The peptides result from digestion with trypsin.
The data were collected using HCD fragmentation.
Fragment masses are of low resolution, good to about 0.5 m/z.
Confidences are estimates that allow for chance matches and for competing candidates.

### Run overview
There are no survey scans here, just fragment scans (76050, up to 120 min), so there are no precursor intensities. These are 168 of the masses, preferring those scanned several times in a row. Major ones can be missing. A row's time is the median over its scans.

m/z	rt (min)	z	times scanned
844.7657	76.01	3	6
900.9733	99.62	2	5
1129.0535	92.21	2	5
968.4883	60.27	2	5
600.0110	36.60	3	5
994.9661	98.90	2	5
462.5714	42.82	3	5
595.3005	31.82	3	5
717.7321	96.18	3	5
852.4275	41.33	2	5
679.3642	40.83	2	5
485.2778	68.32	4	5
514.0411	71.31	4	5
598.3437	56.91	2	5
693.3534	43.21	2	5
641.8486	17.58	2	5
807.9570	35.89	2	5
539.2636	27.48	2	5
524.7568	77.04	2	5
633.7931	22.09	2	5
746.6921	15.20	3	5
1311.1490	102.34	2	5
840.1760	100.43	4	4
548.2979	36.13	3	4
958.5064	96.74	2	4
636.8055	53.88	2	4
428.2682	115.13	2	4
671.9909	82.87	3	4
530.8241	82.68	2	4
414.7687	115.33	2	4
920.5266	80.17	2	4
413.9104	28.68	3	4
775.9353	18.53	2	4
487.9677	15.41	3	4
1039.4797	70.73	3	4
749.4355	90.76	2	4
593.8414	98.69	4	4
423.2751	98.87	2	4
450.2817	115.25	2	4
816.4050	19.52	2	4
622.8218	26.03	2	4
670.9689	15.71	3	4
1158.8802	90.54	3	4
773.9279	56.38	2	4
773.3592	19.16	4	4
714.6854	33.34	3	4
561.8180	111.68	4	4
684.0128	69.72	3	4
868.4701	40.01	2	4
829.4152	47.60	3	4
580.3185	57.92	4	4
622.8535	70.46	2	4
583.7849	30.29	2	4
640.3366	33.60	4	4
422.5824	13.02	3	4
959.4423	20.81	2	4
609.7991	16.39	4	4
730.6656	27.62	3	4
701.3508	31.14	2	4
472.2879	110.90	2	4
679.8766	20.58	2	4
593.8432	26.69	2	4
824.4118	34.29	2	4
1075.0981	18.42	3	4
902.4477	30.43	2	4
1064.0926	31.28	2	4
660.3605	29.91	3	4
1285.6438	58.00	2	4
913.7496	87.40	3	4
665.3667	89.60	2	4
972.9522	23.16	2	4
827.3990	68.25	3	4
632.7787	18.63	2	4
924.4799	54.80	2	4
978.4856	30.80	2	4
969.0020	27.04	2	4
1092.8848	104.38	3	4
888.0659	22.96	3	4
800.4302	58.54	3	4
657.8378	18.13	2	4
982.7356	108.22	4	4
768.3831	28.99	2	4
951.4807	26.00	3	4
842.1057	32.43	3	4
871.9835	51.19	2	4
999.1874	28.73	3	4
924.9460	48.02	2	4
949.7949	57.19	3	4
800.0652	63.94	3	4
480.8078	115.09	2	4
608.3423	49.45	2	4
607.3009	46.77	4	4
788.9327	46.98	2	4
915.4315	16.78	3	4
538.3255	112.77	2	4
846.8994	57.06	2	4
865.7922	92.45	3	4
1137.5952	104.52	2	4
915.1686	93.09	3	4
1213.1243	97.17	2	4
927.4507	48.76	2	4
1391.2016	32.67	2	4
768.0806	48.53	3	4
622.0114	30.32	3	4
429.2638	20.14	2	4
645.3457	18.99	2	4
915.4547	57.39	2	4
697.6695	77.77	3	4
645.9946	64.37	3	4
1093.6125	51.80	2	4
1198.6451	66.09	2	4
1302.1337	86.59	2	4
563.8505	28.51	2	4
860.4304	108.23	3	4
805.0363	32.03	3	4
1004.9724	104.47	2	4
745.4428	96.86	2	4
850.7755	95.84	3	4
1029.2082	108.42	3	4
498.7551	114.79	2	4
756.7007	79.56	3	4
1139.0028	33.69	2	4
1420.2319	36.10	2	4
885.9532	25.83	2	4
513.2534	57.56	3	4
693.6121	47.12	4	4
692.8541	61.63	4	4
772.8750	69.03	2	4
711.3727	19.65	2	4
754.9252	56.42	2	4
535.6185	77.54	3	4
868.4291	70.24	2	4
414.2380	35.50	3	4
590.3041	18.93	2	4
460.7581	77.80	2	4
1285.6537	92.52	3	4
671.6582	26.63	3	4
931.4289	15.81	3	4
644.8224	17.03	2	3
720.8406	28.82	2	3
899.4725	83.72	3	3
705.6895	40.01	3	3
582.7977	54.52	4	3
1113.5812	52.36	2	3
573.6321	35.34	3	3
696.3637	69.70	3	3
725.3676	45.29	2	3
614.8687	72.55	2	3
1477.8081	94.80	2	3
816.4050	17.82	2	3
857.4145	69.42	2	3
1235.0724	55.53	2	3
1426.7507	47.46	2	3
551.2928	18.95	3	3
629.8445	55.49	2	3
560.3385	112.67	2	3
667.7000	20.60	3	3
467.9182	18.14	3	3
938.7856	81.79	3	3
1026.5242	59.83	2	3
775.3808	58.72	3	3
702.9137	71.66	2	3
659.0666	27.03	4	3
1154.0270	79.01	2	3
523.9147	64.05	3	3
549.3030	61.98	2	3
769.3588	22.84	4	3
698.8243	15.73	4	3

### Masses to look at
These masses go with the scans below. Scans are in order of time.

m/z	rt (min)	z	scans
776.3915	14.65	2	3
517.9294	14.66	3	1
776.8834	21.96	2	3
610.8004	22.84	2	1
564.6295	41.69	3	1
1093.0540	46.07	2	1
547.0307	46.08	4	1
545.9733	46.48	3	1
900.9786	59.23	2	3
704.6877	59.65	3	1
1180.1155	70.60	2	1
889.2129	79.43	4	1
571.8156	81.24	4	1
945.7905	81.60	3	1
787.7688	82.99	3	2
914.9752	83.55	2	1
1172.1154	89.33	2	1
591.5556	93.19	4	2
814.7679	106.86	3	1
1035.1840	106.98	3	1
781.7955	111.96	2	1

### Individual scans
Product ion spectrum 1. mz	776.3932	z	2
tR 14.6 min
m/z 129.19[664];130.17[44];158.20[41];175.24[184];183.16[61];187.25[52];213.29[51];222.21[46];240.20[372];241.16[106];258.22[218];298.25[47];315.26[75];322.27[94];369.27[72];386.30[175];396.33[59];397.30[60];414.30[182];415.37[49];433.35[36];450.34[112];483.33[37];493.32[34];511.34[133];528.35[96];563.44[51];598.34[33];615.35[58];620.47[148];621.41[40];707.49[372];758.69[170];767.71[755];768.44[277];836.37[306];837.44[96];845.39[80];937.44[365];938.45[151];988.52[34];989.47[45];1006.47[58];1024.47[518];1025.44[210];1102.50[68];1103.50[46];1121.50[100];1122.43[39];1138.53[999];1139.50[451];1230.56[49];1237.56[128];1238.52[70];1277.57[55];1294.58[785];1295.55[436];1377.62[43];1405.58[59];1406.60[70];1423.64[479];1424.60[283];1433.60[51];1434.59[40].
Peak labels: 158.20 y1-NH3+, 175.24 y1+, 240.20 b2-H2O+, 258.22 b2+, 298.25 b3-NH3+, 315.26 b3+, 322.27 y2+, 386.30 a4+, 396.33 b4-H2O+, 397.30 b4-NH3+, 414.30 b4+, 415.37 b4+ iso1, 450.34 y3+, 511.34 b5-NH3+, 528.35 b5+, 563.44 y4+, 598.34 b6-NH3+, 615.35 b6+, 620.47 y5+, 621.41 y5+ iso1, 707.49 y6+, 767.71 p-H2O++, 836.37 y7+, 837.44 y7+ iso1, 845.39 b8+, 937.44 y8+, 938.45 y8+ iso1, 989.47 b10+, 1006.47 y9-H2O+, 1024.47 y9+, 1025.44 y9+ iso1, 1102.50 b11+, 1103.50 b11+ iso1, 1121.50 y10-NH3+, 1122.43 y10-NH3+ iso1, 1138.53 y10+, 1139.50 y10+ iso1, 1230.56 b12+, 1237.56 y11+, 1238.52 y11+ iso1, 1277.57 y12-NH3+, 1294.58 y12+, 1295.55 y12+ iso1, 1377.62 b13+, 1405.58 y13-H2O+, 1406.60 y13-NH3+, 1423.64 y13+, 1424.60 y13+ iso1
Possible sequences:
1) KEGVNSTESGLQFR, very high, 99%

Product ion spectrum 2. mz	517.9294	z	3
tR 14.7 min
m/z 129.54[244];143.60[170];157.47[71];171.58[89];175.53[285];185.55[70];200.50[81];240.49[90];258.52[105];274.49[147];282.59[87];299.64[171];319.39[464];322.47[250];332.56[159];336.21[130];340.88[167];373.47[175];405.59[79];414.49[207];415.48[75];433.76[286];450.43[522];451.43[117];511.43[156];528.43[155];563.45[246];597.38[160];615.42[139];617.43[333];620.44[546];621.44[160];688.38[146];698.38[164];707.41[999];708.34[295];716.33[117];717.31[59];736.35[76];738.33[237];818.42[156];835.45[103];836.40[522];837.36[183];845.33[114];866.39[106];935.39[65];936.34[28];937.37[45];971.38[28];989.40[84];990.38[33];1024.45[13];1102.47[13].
Same neutral mass as scan 1, in a different charge state and at about the same time. Shared peaks include that scan's y2+, y3+, y4+, y5+, y6+, y7+, y8+ and y9+.
Peak labels: 282.59 y4++, 322.47 y2+, 414.49 b4+ or b8-H2O++, 450.43 y3+, 451.43 y3+ iso1, 511.43 b5-NH3+, 528.43 b5+, 563.45 y4+, 597.38 b6-H2O+, 615.42 b6+, 620.44 y5+, 621.44 y5+ iso1, 707.41 y6+, 708.34 y6+ iso1, 716.33 b7+, 717.31 b7+ iso1, 836.40 y7+, 837.36 y7+ iso1, 937.37 y8+, 989.40 b10+, 990.38 b10+ iso1, 1024.45 y9+
Possible sequences:
1) KEGVNSTESGLQFR, very high, 99%

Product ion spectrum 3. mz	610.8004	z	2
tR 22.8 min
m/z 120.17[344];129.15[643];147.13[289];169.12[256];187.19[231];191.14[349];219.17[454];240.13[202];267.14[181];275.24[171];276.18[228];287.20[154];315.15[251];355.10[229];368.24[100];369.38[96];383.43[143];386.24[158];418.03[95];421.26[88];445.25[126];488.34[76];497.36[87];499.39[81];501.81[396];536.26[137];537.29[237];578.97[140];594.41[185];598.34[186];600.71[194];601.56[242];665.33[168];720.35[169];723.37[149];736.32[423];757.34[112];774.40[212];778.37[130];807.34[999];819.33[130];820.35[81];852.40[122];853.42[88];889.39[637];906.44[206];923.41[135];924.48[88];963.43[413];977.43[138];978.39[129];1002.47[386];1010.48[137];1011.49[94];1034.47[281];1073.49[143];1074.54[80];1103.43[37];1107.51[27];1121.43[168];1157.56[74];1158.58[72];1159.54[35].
Peak labels: 169.12 b2-H2O+, 187.19 b2+, 240.13 b3-H2O+, 287.20 a4+, 315.15 b4+, 386.24 a5+, 536.26 y4+, 665.33 y5+, 736.32 y6+, 807.34 y7+, 889.39 y8-NH3+ or a10+, 906.44 y8+, 963.43 y9+, 1034.47 y10+, 1103.43 y11-H2O+, 1121.43 y11+
Possible sequences:
1) VSAGVAAEMTER, very high, 99%

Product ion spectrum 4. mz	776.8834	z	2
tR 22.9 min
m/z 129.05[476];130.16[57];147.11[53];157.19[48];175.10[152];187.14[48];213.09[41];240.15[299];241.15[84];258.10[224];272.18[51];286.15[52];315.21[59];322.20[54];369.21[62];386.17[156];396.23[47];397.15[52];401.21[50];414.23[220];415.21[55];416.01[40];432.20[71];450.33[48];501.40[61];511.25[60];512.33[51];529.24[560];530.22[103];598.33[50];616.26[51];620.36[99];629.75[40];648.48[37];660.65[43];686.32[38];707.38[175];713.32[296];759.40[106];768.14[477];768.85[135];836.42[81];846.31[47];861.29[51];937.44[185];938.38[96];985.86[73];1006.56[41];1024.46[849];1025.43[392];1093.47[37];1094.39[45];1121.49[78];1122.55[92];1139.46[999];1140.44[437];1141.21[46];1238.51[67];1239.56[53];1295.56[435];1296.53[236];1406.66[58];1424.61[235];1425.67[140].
Relative to scan 1, the neutral mass is about 0.98 Da heavier. The peaks in common include that scan's y1+, y2+, y3+, y5+, y6+, y7+, y8+ and y9+.
Peak labels: 157.19 y1-H2O+, 175.10 y1+, 240.15 b2-H2O+, 258.10 b2+, 315.21 b3+, 322.20 y2+, 386.17 a4+, 396.23 b4-H2O+, 397.15 b4-NH3+, 414.23 b4+, 415.21 b4+ iso1, 432.20 y3-H2O+, 450.33 y3+, 511.25 b5-H2O+, 529.24 b5+, 530.22 b5+ iso1, 598.33 b6-H2O+, 616.26 b6+, 620.36 y5+, 648.48 y12++, 707.38 y6+, 713.32 y13++, 768.14 p-H2O++, 768.85 p-NH3++, 836.42 y7+, 846.31 b8+, 937.44 y8+, 938.38 y8+ iso1, 1006.56 y9-H2O+, 1024.46 y9+, 1025.43 y9+ iso1, 1121.49 y10-H2O+, 1122.55 y10-NH3+, 1139.46 y10+, 1140.44 y10+ iso1, 1238.51 y11+, 1239.56 y11+ iso1, 1295.56 y12+, 1296.53 y12+ iso1, 1406.66 y13-H2O+, 1424.61 y13+, 1425.67 y13+ iso1
Possible sequences:
1) KEGVN(deam)STESGLQFR, very high, 99%

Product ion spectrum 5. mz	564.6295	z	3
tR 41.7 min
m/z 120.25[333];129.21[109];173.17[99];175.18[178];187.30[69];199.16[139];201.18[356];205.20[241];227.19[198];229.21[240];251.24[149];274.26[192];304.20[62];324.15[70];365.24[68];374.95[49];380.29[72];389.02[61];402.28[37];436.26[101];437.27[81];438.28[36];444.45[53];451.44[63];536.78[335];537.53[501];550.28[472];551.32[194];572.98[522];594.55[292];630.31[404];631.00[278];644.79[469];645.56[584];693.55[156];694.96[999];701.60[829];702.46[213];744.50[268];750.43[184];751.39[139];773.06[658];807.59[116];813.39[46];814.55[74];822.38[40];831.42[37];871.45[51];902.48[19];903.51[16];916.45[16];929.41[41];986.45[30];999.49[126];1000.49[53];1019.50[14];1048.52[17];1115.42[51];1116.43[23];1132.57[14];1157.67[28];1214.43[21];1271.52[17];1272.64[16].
Peak labels: 120.25 Imm-F, 175.18 y1+, 205.20 b2+, 274.26 y2+, 304.20 b3+, 572.98 y11++, 630.31 y12++, 645.56 b13++, 694.96 y13++, 744.50 y14++, 750.43 b15-H2O++, 773.06 y15++, 813.39 y7-NH3+
Possible sequences:
1) FGVEDGSVAGLRTEVR, very high, 99%

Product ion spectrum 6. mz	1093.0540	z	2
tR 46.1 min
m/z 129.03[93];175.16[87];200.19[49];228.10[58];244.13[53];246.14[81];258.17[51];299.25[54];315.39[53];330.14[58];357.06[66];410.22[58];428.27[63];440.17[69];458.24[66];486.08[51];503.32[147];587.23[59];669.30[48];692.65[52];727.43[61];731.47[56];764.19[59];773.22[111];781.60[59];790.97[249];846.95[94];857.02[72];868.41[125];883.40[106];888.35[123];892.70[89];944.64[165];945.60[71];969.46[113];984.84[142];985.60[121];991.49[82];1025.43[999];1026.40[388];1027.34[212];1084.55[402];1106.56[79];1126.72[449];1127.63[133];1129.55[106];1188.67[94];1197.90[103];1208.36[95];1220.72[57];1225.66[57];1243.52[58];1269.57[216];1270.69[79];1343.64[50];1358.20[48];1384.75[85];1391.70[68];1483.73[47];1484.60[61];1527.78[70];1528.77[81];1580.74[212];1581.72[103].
Peak labels: 129.03 y1-H2O+, 330.14 b3+, 440.17 b5-H2O+, 458.24 b5+, 503.32 y4+, 587.23 b6-H2O+, 731.47 y6+, 773.22 a8+, 790.97 y13++, 868.41 y7+, 888.35 a9+, 969.46 y8+, 984.84 y17++, 1106.56 y9+, 1269.57 y10+, 1270.69 y10+ iso1, 1384.75 y11+, 1483.73 y12+, 1580.74 y13+, 1581.72 y13+ iso1
Possible sequences:
1) TDLAGFPVDYHTHLDSLRK, very high, 99%

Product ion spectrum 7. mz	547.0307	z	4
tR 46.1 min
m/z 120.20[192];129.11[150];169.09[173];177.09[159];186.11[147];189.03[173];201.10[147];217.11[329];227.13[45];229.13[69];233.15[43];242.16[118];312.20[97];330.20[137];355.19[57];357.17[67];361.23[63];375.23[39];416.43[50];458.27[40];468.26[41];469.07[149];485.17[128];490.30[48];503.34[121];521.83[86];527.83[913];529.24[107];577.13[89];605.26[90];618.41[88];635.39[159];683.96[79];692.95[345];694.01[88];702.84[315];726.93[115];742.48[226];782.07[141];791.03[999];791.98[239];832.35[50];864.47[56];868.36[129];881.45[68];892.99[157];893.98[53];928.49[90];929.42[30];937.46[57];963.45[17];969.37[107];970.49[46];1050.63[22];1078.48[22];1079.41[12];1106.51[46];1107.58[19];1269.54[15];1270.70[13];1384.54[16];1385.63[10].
Same neutral mass as scan 6, at another charge and at about the same time. Recurring here: scan 6's b3+, b5+, y4+, y9+ and y13++.
Peak labels: 120.20 Imm-F, 129.11 y1-H2O+, 189.03 a2+, 201.10 b4++, 217.11 b2+, 312.20 b3-H2O+, 330.20 b3+, 416.43 y3+, 458.27 b5+, 503.34 y4+, 527.83 y13+++, 605.26 b6+, 618.41 y5+, 635.39 y10++, 683.96 y11-H2O++, 692.95 y11++, 742.48 y12++, 782.07 y13-H2O++, 791.03 y13++, 864.47 y14++, 892.99 y15++, 928.49 y16++, 1106.51 y9+, 1107.58 y9+ iso1
Possible sequences:
1) TDLAGFPVDYHTHLDSLRK, very high, 99%

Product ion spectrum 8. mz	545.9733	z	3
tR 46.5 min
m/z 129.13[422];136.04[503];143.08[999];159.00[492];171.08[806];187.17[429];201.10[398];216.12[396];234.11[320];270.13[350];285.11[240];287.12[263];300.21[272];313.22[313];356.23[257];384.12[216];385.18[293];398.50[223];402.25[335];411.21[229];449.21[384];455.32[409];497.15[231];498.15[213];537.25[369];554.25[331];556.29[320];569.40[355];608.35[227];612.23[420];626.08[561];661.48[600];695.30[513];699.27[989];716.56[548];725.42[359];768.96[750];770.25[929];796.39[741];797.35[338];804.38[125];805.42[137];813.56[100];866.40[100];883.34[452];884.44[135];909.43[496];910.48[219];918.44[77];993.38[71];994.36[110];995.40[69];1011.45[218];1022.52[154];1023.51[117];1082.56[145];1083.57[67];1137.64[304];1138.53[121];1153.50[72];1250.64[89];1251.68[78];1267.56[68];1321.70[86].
Peak labels: -
Possible sequences: no confident match

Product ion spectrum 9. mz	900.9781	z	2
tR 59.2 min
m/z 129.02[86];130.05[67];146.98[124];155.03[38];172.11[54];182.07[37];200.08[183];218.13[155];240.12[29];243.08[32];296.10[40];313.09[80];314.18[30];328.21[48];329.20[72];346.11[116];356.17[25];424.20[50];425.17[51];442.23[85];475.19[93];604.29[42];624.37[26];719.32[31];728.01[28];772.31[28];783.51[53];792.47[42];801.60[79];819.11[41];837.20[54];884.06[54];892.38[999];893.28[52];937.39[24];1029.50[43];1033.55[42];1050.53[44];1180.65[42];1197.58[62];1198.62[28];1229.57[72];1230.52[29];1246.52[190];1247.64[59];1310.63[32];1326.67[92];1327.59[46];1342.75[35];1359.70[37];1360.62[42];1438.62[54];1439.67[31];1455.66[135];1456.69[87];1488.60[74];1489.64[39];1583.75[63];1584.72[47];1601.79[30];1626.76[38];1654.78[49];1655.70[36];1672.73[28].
Peak labels: 129.02 y1-H2O+, 146.98 y1+, 172.11 a2+, 182.07 b2-H2O+, 200.08 b2+ or y2-H2O+, 218.13 y2+, 296.10 b3-NH3+, 313.09 b3+, 328.21 y3-H2O+, 329.20 y3-NH3+, 346.11 y3+, 424.20 b4-H2O+, 425.17 b4-NH3+, 442.23 b4+, 475.19 y4+, 604.29 y5+, 624.37 a6+, 801.60 y13++, 892.38 p-H2O++, 937.39 b8+, 1033.55 b9-NH3+, 1050.53 b9+, 1180.65 b10-NH3+, 1197.58 b10+, 1198.62 b10+ iso1, 1229.57 y10-NH3+, 1230.52 y10-NH3+ iso1, 1246.52 y10+, 1247.64 y10+ iso1, 1326.67 b11+, 1327.59 b11+ iso1, 1359.70 y11+, 1438.62 b12-NH3+, 1439.67 b12-NH3+ iso1, 1455.66 b12+, 1456.69 b12+ iso1, 1488.60 y12+, 1489.64 y12+ iso1, 1601.79 y13+, 1626.76 a14+, 1672.73 y14+
Possible sequences:
1) QALELPRELFEEQAK, very high, 99%

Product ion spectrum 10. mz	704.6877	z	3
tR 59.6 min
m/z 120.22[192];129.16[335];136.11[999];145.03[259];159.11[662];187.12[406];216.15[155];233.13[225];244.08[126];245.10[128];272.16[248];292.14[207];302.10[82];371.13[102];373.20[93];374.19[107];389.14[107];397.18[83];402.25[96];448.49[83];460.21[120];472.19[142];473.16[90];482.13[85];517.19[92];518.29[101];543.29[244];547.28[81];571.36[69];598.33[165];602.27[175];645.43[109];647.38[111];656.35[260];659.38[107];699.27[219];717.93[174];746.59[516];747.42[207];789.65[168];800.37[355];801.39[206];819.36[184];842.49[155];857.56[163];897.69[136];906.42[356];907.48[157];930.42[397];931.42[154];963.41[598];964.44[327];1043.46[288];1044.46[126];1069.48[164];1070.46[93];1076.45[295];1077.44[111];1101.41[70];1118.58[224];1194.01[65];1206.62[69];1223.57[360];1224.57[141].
Peak labels: 129.16 y1-H2O+, 136.11 Imm-Y, 272.16 y5++, 472.19 y4+, 543.29 y5+, 571.36 b5+, 647.38 b11++ or y11-H2O++, 656.35 y6+, 819.36 y7+, 906.42 y8+, 907.48 y8+ iso1, 930.42 b8+, 931.42 b8+ iso1, 1043.46 b9+, 1044.46 b9+ iso1, 1069.48 y9+, 1070.46 y9+ iso1, 1206.62 b10+
Possible sequences:
1) KTIEVDDELYSYIASHTK, very high, 99%

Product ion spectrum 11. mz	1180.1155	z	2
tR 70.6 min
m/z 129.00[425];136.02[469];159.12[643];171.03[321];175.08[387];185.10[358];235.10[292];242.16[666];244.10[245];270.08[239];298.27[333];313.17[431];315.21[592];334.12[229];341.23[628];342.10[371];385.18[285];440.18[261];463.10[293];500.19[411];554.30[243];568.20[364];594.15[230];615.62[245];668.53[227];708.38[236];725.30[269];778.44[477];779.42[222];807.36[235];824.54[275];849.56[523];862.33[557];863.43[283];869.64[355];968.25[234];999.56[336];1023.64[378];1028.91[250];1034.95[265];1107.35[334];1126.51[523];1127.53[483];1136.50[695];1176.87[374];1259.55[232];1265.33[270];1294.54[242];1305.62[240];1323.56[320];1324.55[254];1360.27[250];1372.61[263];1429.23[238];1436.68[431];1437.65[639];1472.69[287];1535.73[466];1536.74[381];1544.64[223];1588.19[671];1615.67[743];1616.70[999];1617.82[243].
Peak labels: 171.03 b2+, 242.16 b3+, 341.23 b4+, 440.18 b5+, 554.30 b6+, 668.53 b7+, 708.38 b8-NH3+, 725.30 b8+, 778.44 y7+, 779.42 y7+ iso1, 807.36 b9-NH3+, 824.54 b9+, 1305.62 y12-H2O+, 1323.56 y12+, 1324.55 y12+ iso1, 1436.68 y13+, 1535.73 y14+, 1536.74 y14+ iso1
Possible sequences:
1) VAAVVNNGVVLESDVDGLM(ox)QSVK, very high, 99%

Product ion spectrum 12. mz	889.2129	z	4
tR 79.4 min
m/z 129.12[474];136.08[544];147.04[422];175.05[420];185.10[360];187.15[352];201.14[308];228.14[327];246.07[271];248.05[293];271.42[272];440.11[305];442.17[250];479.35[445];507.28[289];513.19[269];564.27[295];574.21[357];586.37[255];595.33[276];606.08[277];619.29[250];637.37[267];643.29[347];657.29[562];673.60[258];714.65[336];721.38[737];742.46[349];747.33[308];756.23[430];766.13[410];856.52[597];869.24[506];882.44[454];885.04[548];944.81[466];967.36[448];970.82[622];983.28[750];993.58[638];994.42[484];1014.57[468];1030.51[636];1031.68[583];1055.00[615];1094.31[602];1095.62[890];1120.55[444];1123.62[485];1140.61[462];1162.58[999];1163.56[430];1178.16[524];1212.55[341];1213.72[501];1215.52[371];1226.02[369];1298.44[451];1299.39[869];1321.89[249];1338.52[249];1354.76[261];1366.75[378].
Peak labels: 129.12 y1-H2O+, 136.08 Imm-Y, 147.04 y1+, 248.05 y2+, 564.27 y10++, 574.21 y5+, 595.33 b6+, 606.08 y16+++, 657.29 b12++, 714.65 y20+++, 721.38 y6+, 742.46 b14++, 1014.57 y9+, 1120.55 y21++, 1178.16 y22++ or b22++, 1213.72 b23++, 1299.39 y24++
Possible sequences:
1) LGVSTHDDMEIDVALAARPSYIALGHVFPTQTK with an M+1 precursor, very high, 99%

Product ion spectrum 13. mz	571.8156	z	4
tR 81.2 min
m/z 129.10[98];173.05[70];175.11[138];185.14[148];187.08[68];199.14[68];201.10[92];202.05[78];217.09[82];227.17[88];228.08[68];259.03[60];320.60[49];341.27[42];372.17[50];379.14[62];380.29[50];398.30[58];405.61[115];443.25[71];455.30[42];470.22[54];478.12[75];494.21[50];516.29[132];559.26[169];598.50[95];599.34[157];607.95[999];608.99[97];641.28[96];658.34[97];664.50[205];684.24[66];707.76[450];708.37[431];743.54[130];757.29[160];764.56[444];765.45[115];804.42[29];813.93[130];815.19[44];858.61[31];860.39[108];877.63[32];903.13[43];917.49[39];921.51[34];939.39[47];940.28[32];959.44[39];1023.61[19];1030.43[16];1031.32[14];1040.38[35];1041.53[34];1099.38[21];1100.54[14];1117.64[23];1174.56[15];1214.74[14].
Peak labels: 175.11 y1+, 185.14 b2-NH3+, 259.03 b3+, 372.17 b4+, 405.61 y10+++, 443.25 b5+, 470.22 b10-H2O++, 559.26 y9++, 607.95 y10++, 641.28 b7-NH3+, 658.34 b7+, 664.50 y11++, 707.76 y12++, 757.29 b8+, 764.56 y13++, 813.93 y14++, 877.63 b17++, 921.51 y16++, 939.39 b10-H2O+, 940.28 b10-H2O+ iso1, 1117.64 y9+, 1214.74 y10+
Possible sequences:
1) NSGLASQVISLPPFQVDLSRR, low, 50%
2) NSGLASQVISIPPFQVDLSRR, low, 50%
These differ only by I and L, which have the same mass.

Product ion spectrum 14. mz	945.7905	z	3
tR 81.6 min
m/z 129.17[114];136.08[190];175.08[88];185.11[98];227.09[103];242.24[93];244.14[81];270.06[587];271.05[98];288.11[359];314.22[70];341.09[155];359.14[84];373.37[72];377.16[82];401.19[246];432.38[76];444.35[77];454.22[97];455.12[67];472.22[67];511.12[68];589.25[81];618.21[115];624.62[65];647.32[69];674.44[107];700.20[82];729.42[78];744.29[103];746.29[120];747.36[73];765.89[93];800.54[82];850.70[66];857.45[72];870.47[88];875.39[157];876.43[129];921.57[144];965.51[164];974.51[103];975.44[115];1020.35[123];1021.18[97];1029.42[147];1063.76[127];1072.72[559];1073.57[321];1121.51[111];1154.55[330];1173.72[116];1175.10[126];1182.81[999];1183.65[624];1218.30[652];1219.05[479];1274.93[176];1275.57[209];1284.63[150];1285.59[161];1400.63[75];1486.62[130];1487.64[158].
Peak labels: 136.08 Imm-Y, 175.08 b2+, 270.06 b3-H2O+, 288.11 b3+, 401.19 b4+, 432.38 y3+, 444.35 a5+, 454.22 b5-H2O+ or b9++, 472.22 b5+, 511.12 b6-H2O+, 618.21 y4+, 700.20 y10++, 729.42 y5-NH3+, 744.29 y11++, 746.29 y5+, 747.36 y5+ iso1, 800.54 y12++, 857.45 y6-H2O+, 875.39 y6+, 921.57 y14++, 974.51 y7+, 1029.42 y16++, 1072.72 y17++, 1121.51 y8+, 1173.72 y19-H2O++, 1182.81 y19++, 1218.30 y20++, 1274.93 y21++, 1284.63 y9+, 1486.62 y11+
Possible sequences:
1) SSILAGYSQSNQLSDYFVEQWREK, very high, 99%

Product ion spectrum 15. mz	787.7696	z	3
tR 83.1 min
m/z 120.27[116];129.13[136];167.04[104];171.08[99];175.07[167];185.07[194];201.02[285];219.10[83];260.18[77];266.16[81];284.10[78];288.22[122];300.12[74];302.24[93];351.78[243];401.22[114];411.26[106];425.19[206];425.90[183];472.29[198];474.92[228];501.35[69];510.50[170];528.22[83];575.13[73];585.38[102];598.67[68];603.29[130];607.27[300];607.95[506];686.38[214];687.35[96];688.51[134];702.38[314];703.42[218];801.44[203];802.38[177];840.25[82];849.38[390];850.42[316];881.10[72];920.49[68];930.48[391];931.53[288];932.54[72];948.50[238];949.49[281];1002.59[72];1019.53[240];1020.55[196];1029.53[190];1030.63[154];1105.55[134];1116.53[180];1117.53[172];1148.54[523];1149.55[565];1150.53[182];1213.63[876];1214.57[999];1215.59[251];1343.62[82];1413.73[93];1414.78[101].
Peak labels: 129.13 a1+, 175.07 y1+, 201.02 y3++, 288.22 y2+, 302.24 b4++, 351.78 b5++, 401.22 y3+, 425.19 b6++, 472.29 y4+, 474.92 b7++, 501.35 b8-H2O++, 510.50 b8++, 585.38 y5+, 603.29 b4+, 607.27 y11++, 686.38 y6+, 687.35 y6+ iso1, 702.38 b5+, 801.44 y7+, 849.38 b6+, 920.49 a7+, 930.48 y8+, 931.53 y8+ iso1, 948.50 b7+, 1002.59 b8-NH3+, 1019.53 b8+, 1020.55 b8+ iso1, 1029.53 y9+, 1030.63 y9+ iso1, 1116.53 y10+, 1148.54 b9+, 1213.63 y11+, 1413.73 y13+
Possible sequences:
1) RFQK(carb)VFVAEPSVEDTIAILR, high, 85%

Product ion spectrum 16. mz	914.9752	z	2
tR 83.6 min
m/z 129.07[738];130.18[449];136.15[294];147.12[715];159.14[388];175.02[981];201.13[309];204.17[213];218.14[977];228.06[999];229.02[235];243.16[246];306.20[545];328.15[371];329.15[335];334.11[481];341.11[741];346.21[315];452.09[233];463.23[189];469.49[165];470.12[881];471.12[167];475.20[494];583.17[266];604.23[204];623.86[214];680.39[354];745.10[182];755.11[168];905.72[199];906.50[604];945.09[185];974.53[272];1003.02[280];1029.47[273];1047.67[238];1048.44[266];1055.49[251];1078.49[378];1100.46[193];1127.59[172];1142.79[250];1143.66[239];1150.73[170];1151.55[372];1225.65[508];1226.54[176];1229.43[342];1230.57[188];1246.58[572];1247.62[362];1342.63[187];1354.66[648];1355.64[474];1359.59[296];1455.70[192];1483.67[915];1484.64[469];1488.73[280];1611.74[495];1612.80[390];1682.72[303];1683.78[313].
Relative to scan 9, the neutral mass is about 27.99 Da heavier. The peaks in common include that scan's y1+, y2+, y3+, y4+, y5+, y10+, y11+ and y12+. Moved by the same mass: scan 9's b3+ to 341.11, b4+ to 470.12, b9+ to 1078.49, b10+ to 1225.65, b11+ to 1354.66.
Peak labels: 129.07 a1+ or y1-H2O+, 147.12 y1+, 218.14 y2+, 228.06 b2+, 328.15 y3-H2O+, 341.11 b3+, 346.21 y3+, 452.09 b4-H2O+, 470.12 b4+, 471.12 b4+ iso1, 475.20 y4+, 583.17 b5+, 604.23 y5+, 623.86 y10++, 680.39 b6+ or y11++, 745.10 y12++, 905.72 p-H2O++, 1078.49 b9+, 1225.65 b10+, 1226.54 b10+ iso1, 1246.58 y10+, 1247.62 y10+ iso1, 1342.63 y11-NH3+, 1354.66 b11+, 1355.64 b11+ iso1, 1359.59 y11+, 1455.70 a12+, 1483.67 b12+, 1484.64 b12+ iso1, 1488.73 y12+, 1611.74 b13+, 1612.80 b13+ iso1, 1682.72 b14+, 1683.78 b14+ iso1
Possible sequences:
1) (fo)-QALELPRELFEEQAK, high, 90%

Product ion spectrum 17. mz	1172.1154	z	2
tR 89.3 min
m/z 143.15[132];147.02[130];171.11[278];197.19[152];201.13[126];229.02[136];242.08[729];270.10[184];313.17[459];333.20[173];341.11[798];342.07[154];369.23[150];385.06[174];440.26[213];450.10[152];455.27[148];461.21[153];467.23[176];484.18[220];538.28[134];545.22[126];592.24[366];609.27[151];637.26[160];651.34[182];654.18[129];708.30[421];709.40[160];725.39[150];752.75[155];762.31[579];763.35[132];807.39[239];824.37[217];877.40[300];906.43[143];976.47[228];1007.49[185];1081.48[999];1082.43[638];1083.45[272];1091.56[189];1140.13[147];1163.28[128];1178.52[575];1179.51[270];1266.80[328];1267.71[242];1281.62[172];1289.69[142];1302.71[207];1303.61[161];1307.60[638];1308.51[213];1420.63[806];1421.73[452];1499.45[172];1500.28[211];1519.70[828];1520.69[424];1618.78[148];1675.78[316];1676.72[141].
Against scan 11, the neutral mass is about 16.00 Da lighter. The peaks in common include that scan's b2+, b3+, b4+, b5+, b8+ and b9+. Moved by the same mass: that scan's y7+ to 762.31, y12+ to 1307.60, y13+ to 1420.63, y14+ to 1519.70.
Peak labels: 143.15 a2+, 147.02 y1+, 171.11 b2+, 229.02 y2-NH3+, 242.08 b3+, 313.17 a4+, 333.20 y3+, 341.11 b4+, 440.26 b5+, 461.21 y4+, 592.24 y5+, 651.34 b7-NH3+, 654.18 y12++, 708.30 b8-NH3+, 709.40 b8-NH3+ iso1, 725.39 b8+, 762.31 y7+, 763.35 y7+ iso1, 807.39 b9-NH3+, 824.37 b9+, 877.40 y8+, 906.43 b10-NH3+, 976.47 y9+, 1091.56 y10+, 1163.28 p-H2O++, 1178.52 y11+, 1179.51 y11+ iso1, 1307.60 y12+, 1308.51 y12+ iso1, 1420.63 y13+, 1421.73 y13+ iso1, 1519.70 y14+, 1520.69 y14+ iso1, 1618.78 y15+, 1675.78 y16+, 1676.72 y16+ iso1
Possible sequences:
1) VAAVVNNGVVLESDVDGLMQSVK, very high, 99%

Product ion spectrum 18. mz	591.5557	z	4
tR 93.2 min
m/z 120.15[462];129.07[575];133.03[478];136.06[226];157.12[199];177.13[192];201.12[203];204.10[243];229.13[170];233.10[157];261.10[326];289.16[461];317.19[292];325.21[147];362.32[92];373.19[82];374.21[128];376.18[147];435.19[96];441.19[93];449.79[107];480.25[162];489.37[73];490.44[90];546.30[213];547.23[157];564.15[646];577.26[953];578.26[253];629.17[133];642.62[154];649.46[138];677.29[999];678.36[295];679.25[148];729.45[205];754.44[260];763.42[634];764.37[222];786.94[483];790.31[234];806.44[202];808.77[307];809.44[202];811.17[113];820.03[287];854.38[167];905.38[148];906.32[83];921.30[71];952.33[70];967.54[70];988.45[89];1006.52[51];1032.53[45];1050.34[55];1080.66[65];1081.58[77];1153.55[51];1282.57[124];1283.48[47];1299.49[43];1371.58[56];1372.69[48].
Peak labels: 120.15 Imm-F, 129.07 y1-H2O+, 136.06 Imm-Y, 204.10 y2+, 289.16 y5++, 317.19 y3+, 435.19 b3+, 480.25 y4+, 564.15 b4+, 577.26 y5+, 578.26 y5+ iso1, 677.29 b5+, 678.36 b5+ iso1, 729.45 y12++, 754.44 b12-H2O++, 763.42 b12++, 786.94 y13++, 790.31 b6+, 820.03 b13++, 905.38 b7+, 906.32 b7+ iso1, 952.33 y8+, 988.45 b8-H2O+, 1006.52 b8+, 1080.66 y9+, 1153.55 b9+, 1282.57 b10+, 1283.48 b10+ iso1
Possible sequences:
1) YRDEIIDTFEKDIFPYIGK with an M+1 precursor, very high, 99%

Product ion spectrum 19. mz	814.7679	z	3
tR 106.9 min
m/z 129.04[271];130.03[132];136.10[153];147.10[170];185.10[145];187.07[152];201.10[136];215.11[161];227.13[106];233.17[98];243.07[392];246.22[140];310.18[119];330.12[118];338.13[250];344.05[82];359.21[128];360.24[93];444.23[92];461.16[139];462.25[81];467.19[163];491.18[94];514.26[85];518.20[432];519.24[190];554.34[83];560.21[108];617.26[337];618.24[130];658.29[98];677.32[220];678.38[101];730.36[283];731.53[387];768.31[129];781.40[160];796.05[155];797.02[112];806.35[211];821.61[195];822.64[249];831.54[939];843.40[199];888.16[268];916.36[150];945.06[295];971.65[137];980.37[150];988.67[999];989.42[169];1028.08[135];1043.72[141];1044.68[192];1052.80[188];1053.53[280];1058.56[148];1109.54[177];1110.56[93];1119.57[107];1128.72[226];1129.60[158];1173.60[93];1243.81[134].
Peak labels: 129.04 y1-H2O+, 147.10 y1+, 246.22 y2+, 310.18 a3+, 338.13 b3+, 359.21 y3+, 467.19 b4+, 554.34 b5+, 658.29 y12++, 731.53 y13++, 781.40 b7+, 796.05 y14++, 831.54 y15++, 843.40 y7-NH3+, 888.16 y16++, 945.06 y17++, 988.67 y18++, 1053.53 y19++, 1109.54 y20++, 1128.72 b10+, 1129.60 b10+ iso1, 1243.81 y11+
Possible sequences:
1) (pyro)-QLLESNIAEFAALQATREDIVK, very high, 99%

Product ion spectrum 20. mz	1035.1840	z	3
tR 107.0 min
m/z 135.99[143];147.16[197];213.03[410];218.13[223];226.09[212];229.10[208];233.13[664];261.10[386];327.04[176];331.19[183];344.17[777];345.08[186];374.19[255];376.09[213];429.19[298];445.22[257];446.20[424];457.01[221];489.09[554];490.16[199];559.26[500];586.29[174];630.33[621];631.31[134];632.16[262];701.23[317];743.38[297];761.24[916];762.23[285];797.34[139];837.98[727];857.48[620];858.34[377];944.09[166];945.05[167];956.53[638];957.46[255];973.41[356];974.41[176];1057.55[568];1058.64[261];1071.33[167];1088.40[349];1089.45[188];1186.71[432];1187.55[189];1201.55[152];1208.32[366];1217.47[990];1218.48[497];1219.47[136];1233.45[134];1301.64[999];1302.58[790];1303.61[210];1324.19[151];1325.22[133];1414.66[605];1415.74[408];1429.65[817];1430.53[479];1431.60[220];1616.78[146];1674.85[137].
Peak labels: 135.99 Imm-Y, 147.16 y1+, 218.13 y2+, 229.10 b2+, 327.04 b3-NH3+, 331.19 y3+, 344.17 b3+, 446.20 y4+, 559.26 y5+, 630.33 y6+, 631.31 y6+ iso1, 743.38 y7+, 797.34 b7+, 837.98 y15++, 857.48 y8+, 858.34 y8+ iso1, 944.09 y17++, 956.53 y9+, 957.46 y9+ iso1, 1057.55 y10+, 1058.64 y10+ iso1, 1088.40 b9+, 1089.45 b9+ iso1, 1186.71 y11+, 1187.55 y11+ iso1, 1217.47 b10+, 1218.48 b10+ iso1, 1301.64 y12+, 1302.58 y12+ iso1, 1324.19 y23++, 1414.66 y13+, 1415.74 y13+ iso1, 1429.65 b12+, 1430.53 b12+ iso1, 1674.85 y15+
Possible sequences:
1) LDDLPKDYQEPDPYLDETVNIALDLAK, very high, 99%

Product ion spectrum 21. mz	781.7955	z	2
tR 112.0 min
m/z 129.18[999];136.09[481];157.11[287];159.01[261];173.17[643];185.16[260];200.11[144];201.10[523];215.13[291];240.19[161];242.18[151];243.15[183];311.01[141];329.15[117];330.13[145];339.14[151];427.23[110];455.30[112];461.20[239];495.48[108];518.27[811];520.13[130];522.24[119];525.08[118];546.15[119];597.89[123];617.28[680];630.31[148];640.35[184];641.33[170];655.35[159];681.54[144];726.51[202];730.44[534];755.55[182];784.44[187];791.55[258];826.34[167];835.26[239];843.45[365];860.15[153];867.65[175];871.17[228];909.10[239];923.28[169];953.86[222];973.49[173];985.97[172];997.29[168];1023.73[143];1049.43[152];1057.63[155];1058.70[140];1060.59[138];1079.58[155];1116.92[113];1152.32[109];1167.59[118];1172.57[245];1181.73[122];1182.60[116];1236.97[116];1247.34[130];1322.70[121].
Peak labels: -
Possible sequences: no peptide assigned

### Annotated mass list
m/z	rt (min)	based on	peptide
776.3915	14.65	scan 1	KEGVNSTESGLQFR
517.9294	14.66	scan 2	KEGVNSTESGLQFR
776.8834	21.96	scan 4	KEGVN(deam)STESGLQFR
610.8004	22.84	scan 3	VSAGVAAEMTER
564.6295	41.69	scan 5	FGVEDGSVAGLRTEVR
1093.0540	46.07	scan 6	TDLAGFPVDYHTHLDSLRK
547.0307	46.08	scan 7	TDLAGFPVDYHTHLDSLRK
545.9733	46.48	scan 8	unknown
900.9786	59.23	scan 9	QALELPRELFEEQAK
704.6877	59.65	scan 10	KTIEVDDELYSYIASHTK
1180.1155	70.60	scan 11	VAAVVNNGVVLESDVDGLM(ox)QSVK
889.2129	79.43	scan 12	LGVSTHDDMEIDVALAARPSYIALGHVFPTQTK with an M+1 precursor
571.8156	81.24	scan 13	NSGLASQVISLPPFQVDLSRR (I or L uncertain)
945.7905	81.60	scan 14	SSILAGYSQSNQLSDYFVEQWREK
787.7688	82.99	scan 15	RFQK(carb)VFVAEPSVEDTIAILR
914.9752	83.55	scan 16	(fo)-QALELPRELFEEQAK
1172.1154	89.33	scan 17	VAAVVNNGVVLESDVDGLMQSVK
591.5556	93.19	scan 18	YRDEIIDTFEKDIFPYIGK with an M+1 precursor
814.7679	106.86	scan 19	(pyro)-QLLESNIAEFAALQATREDIVK
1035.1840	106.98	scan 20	LDDLPKDYQEPDPYLDETVNIALDLAK
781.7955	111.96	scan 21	unknown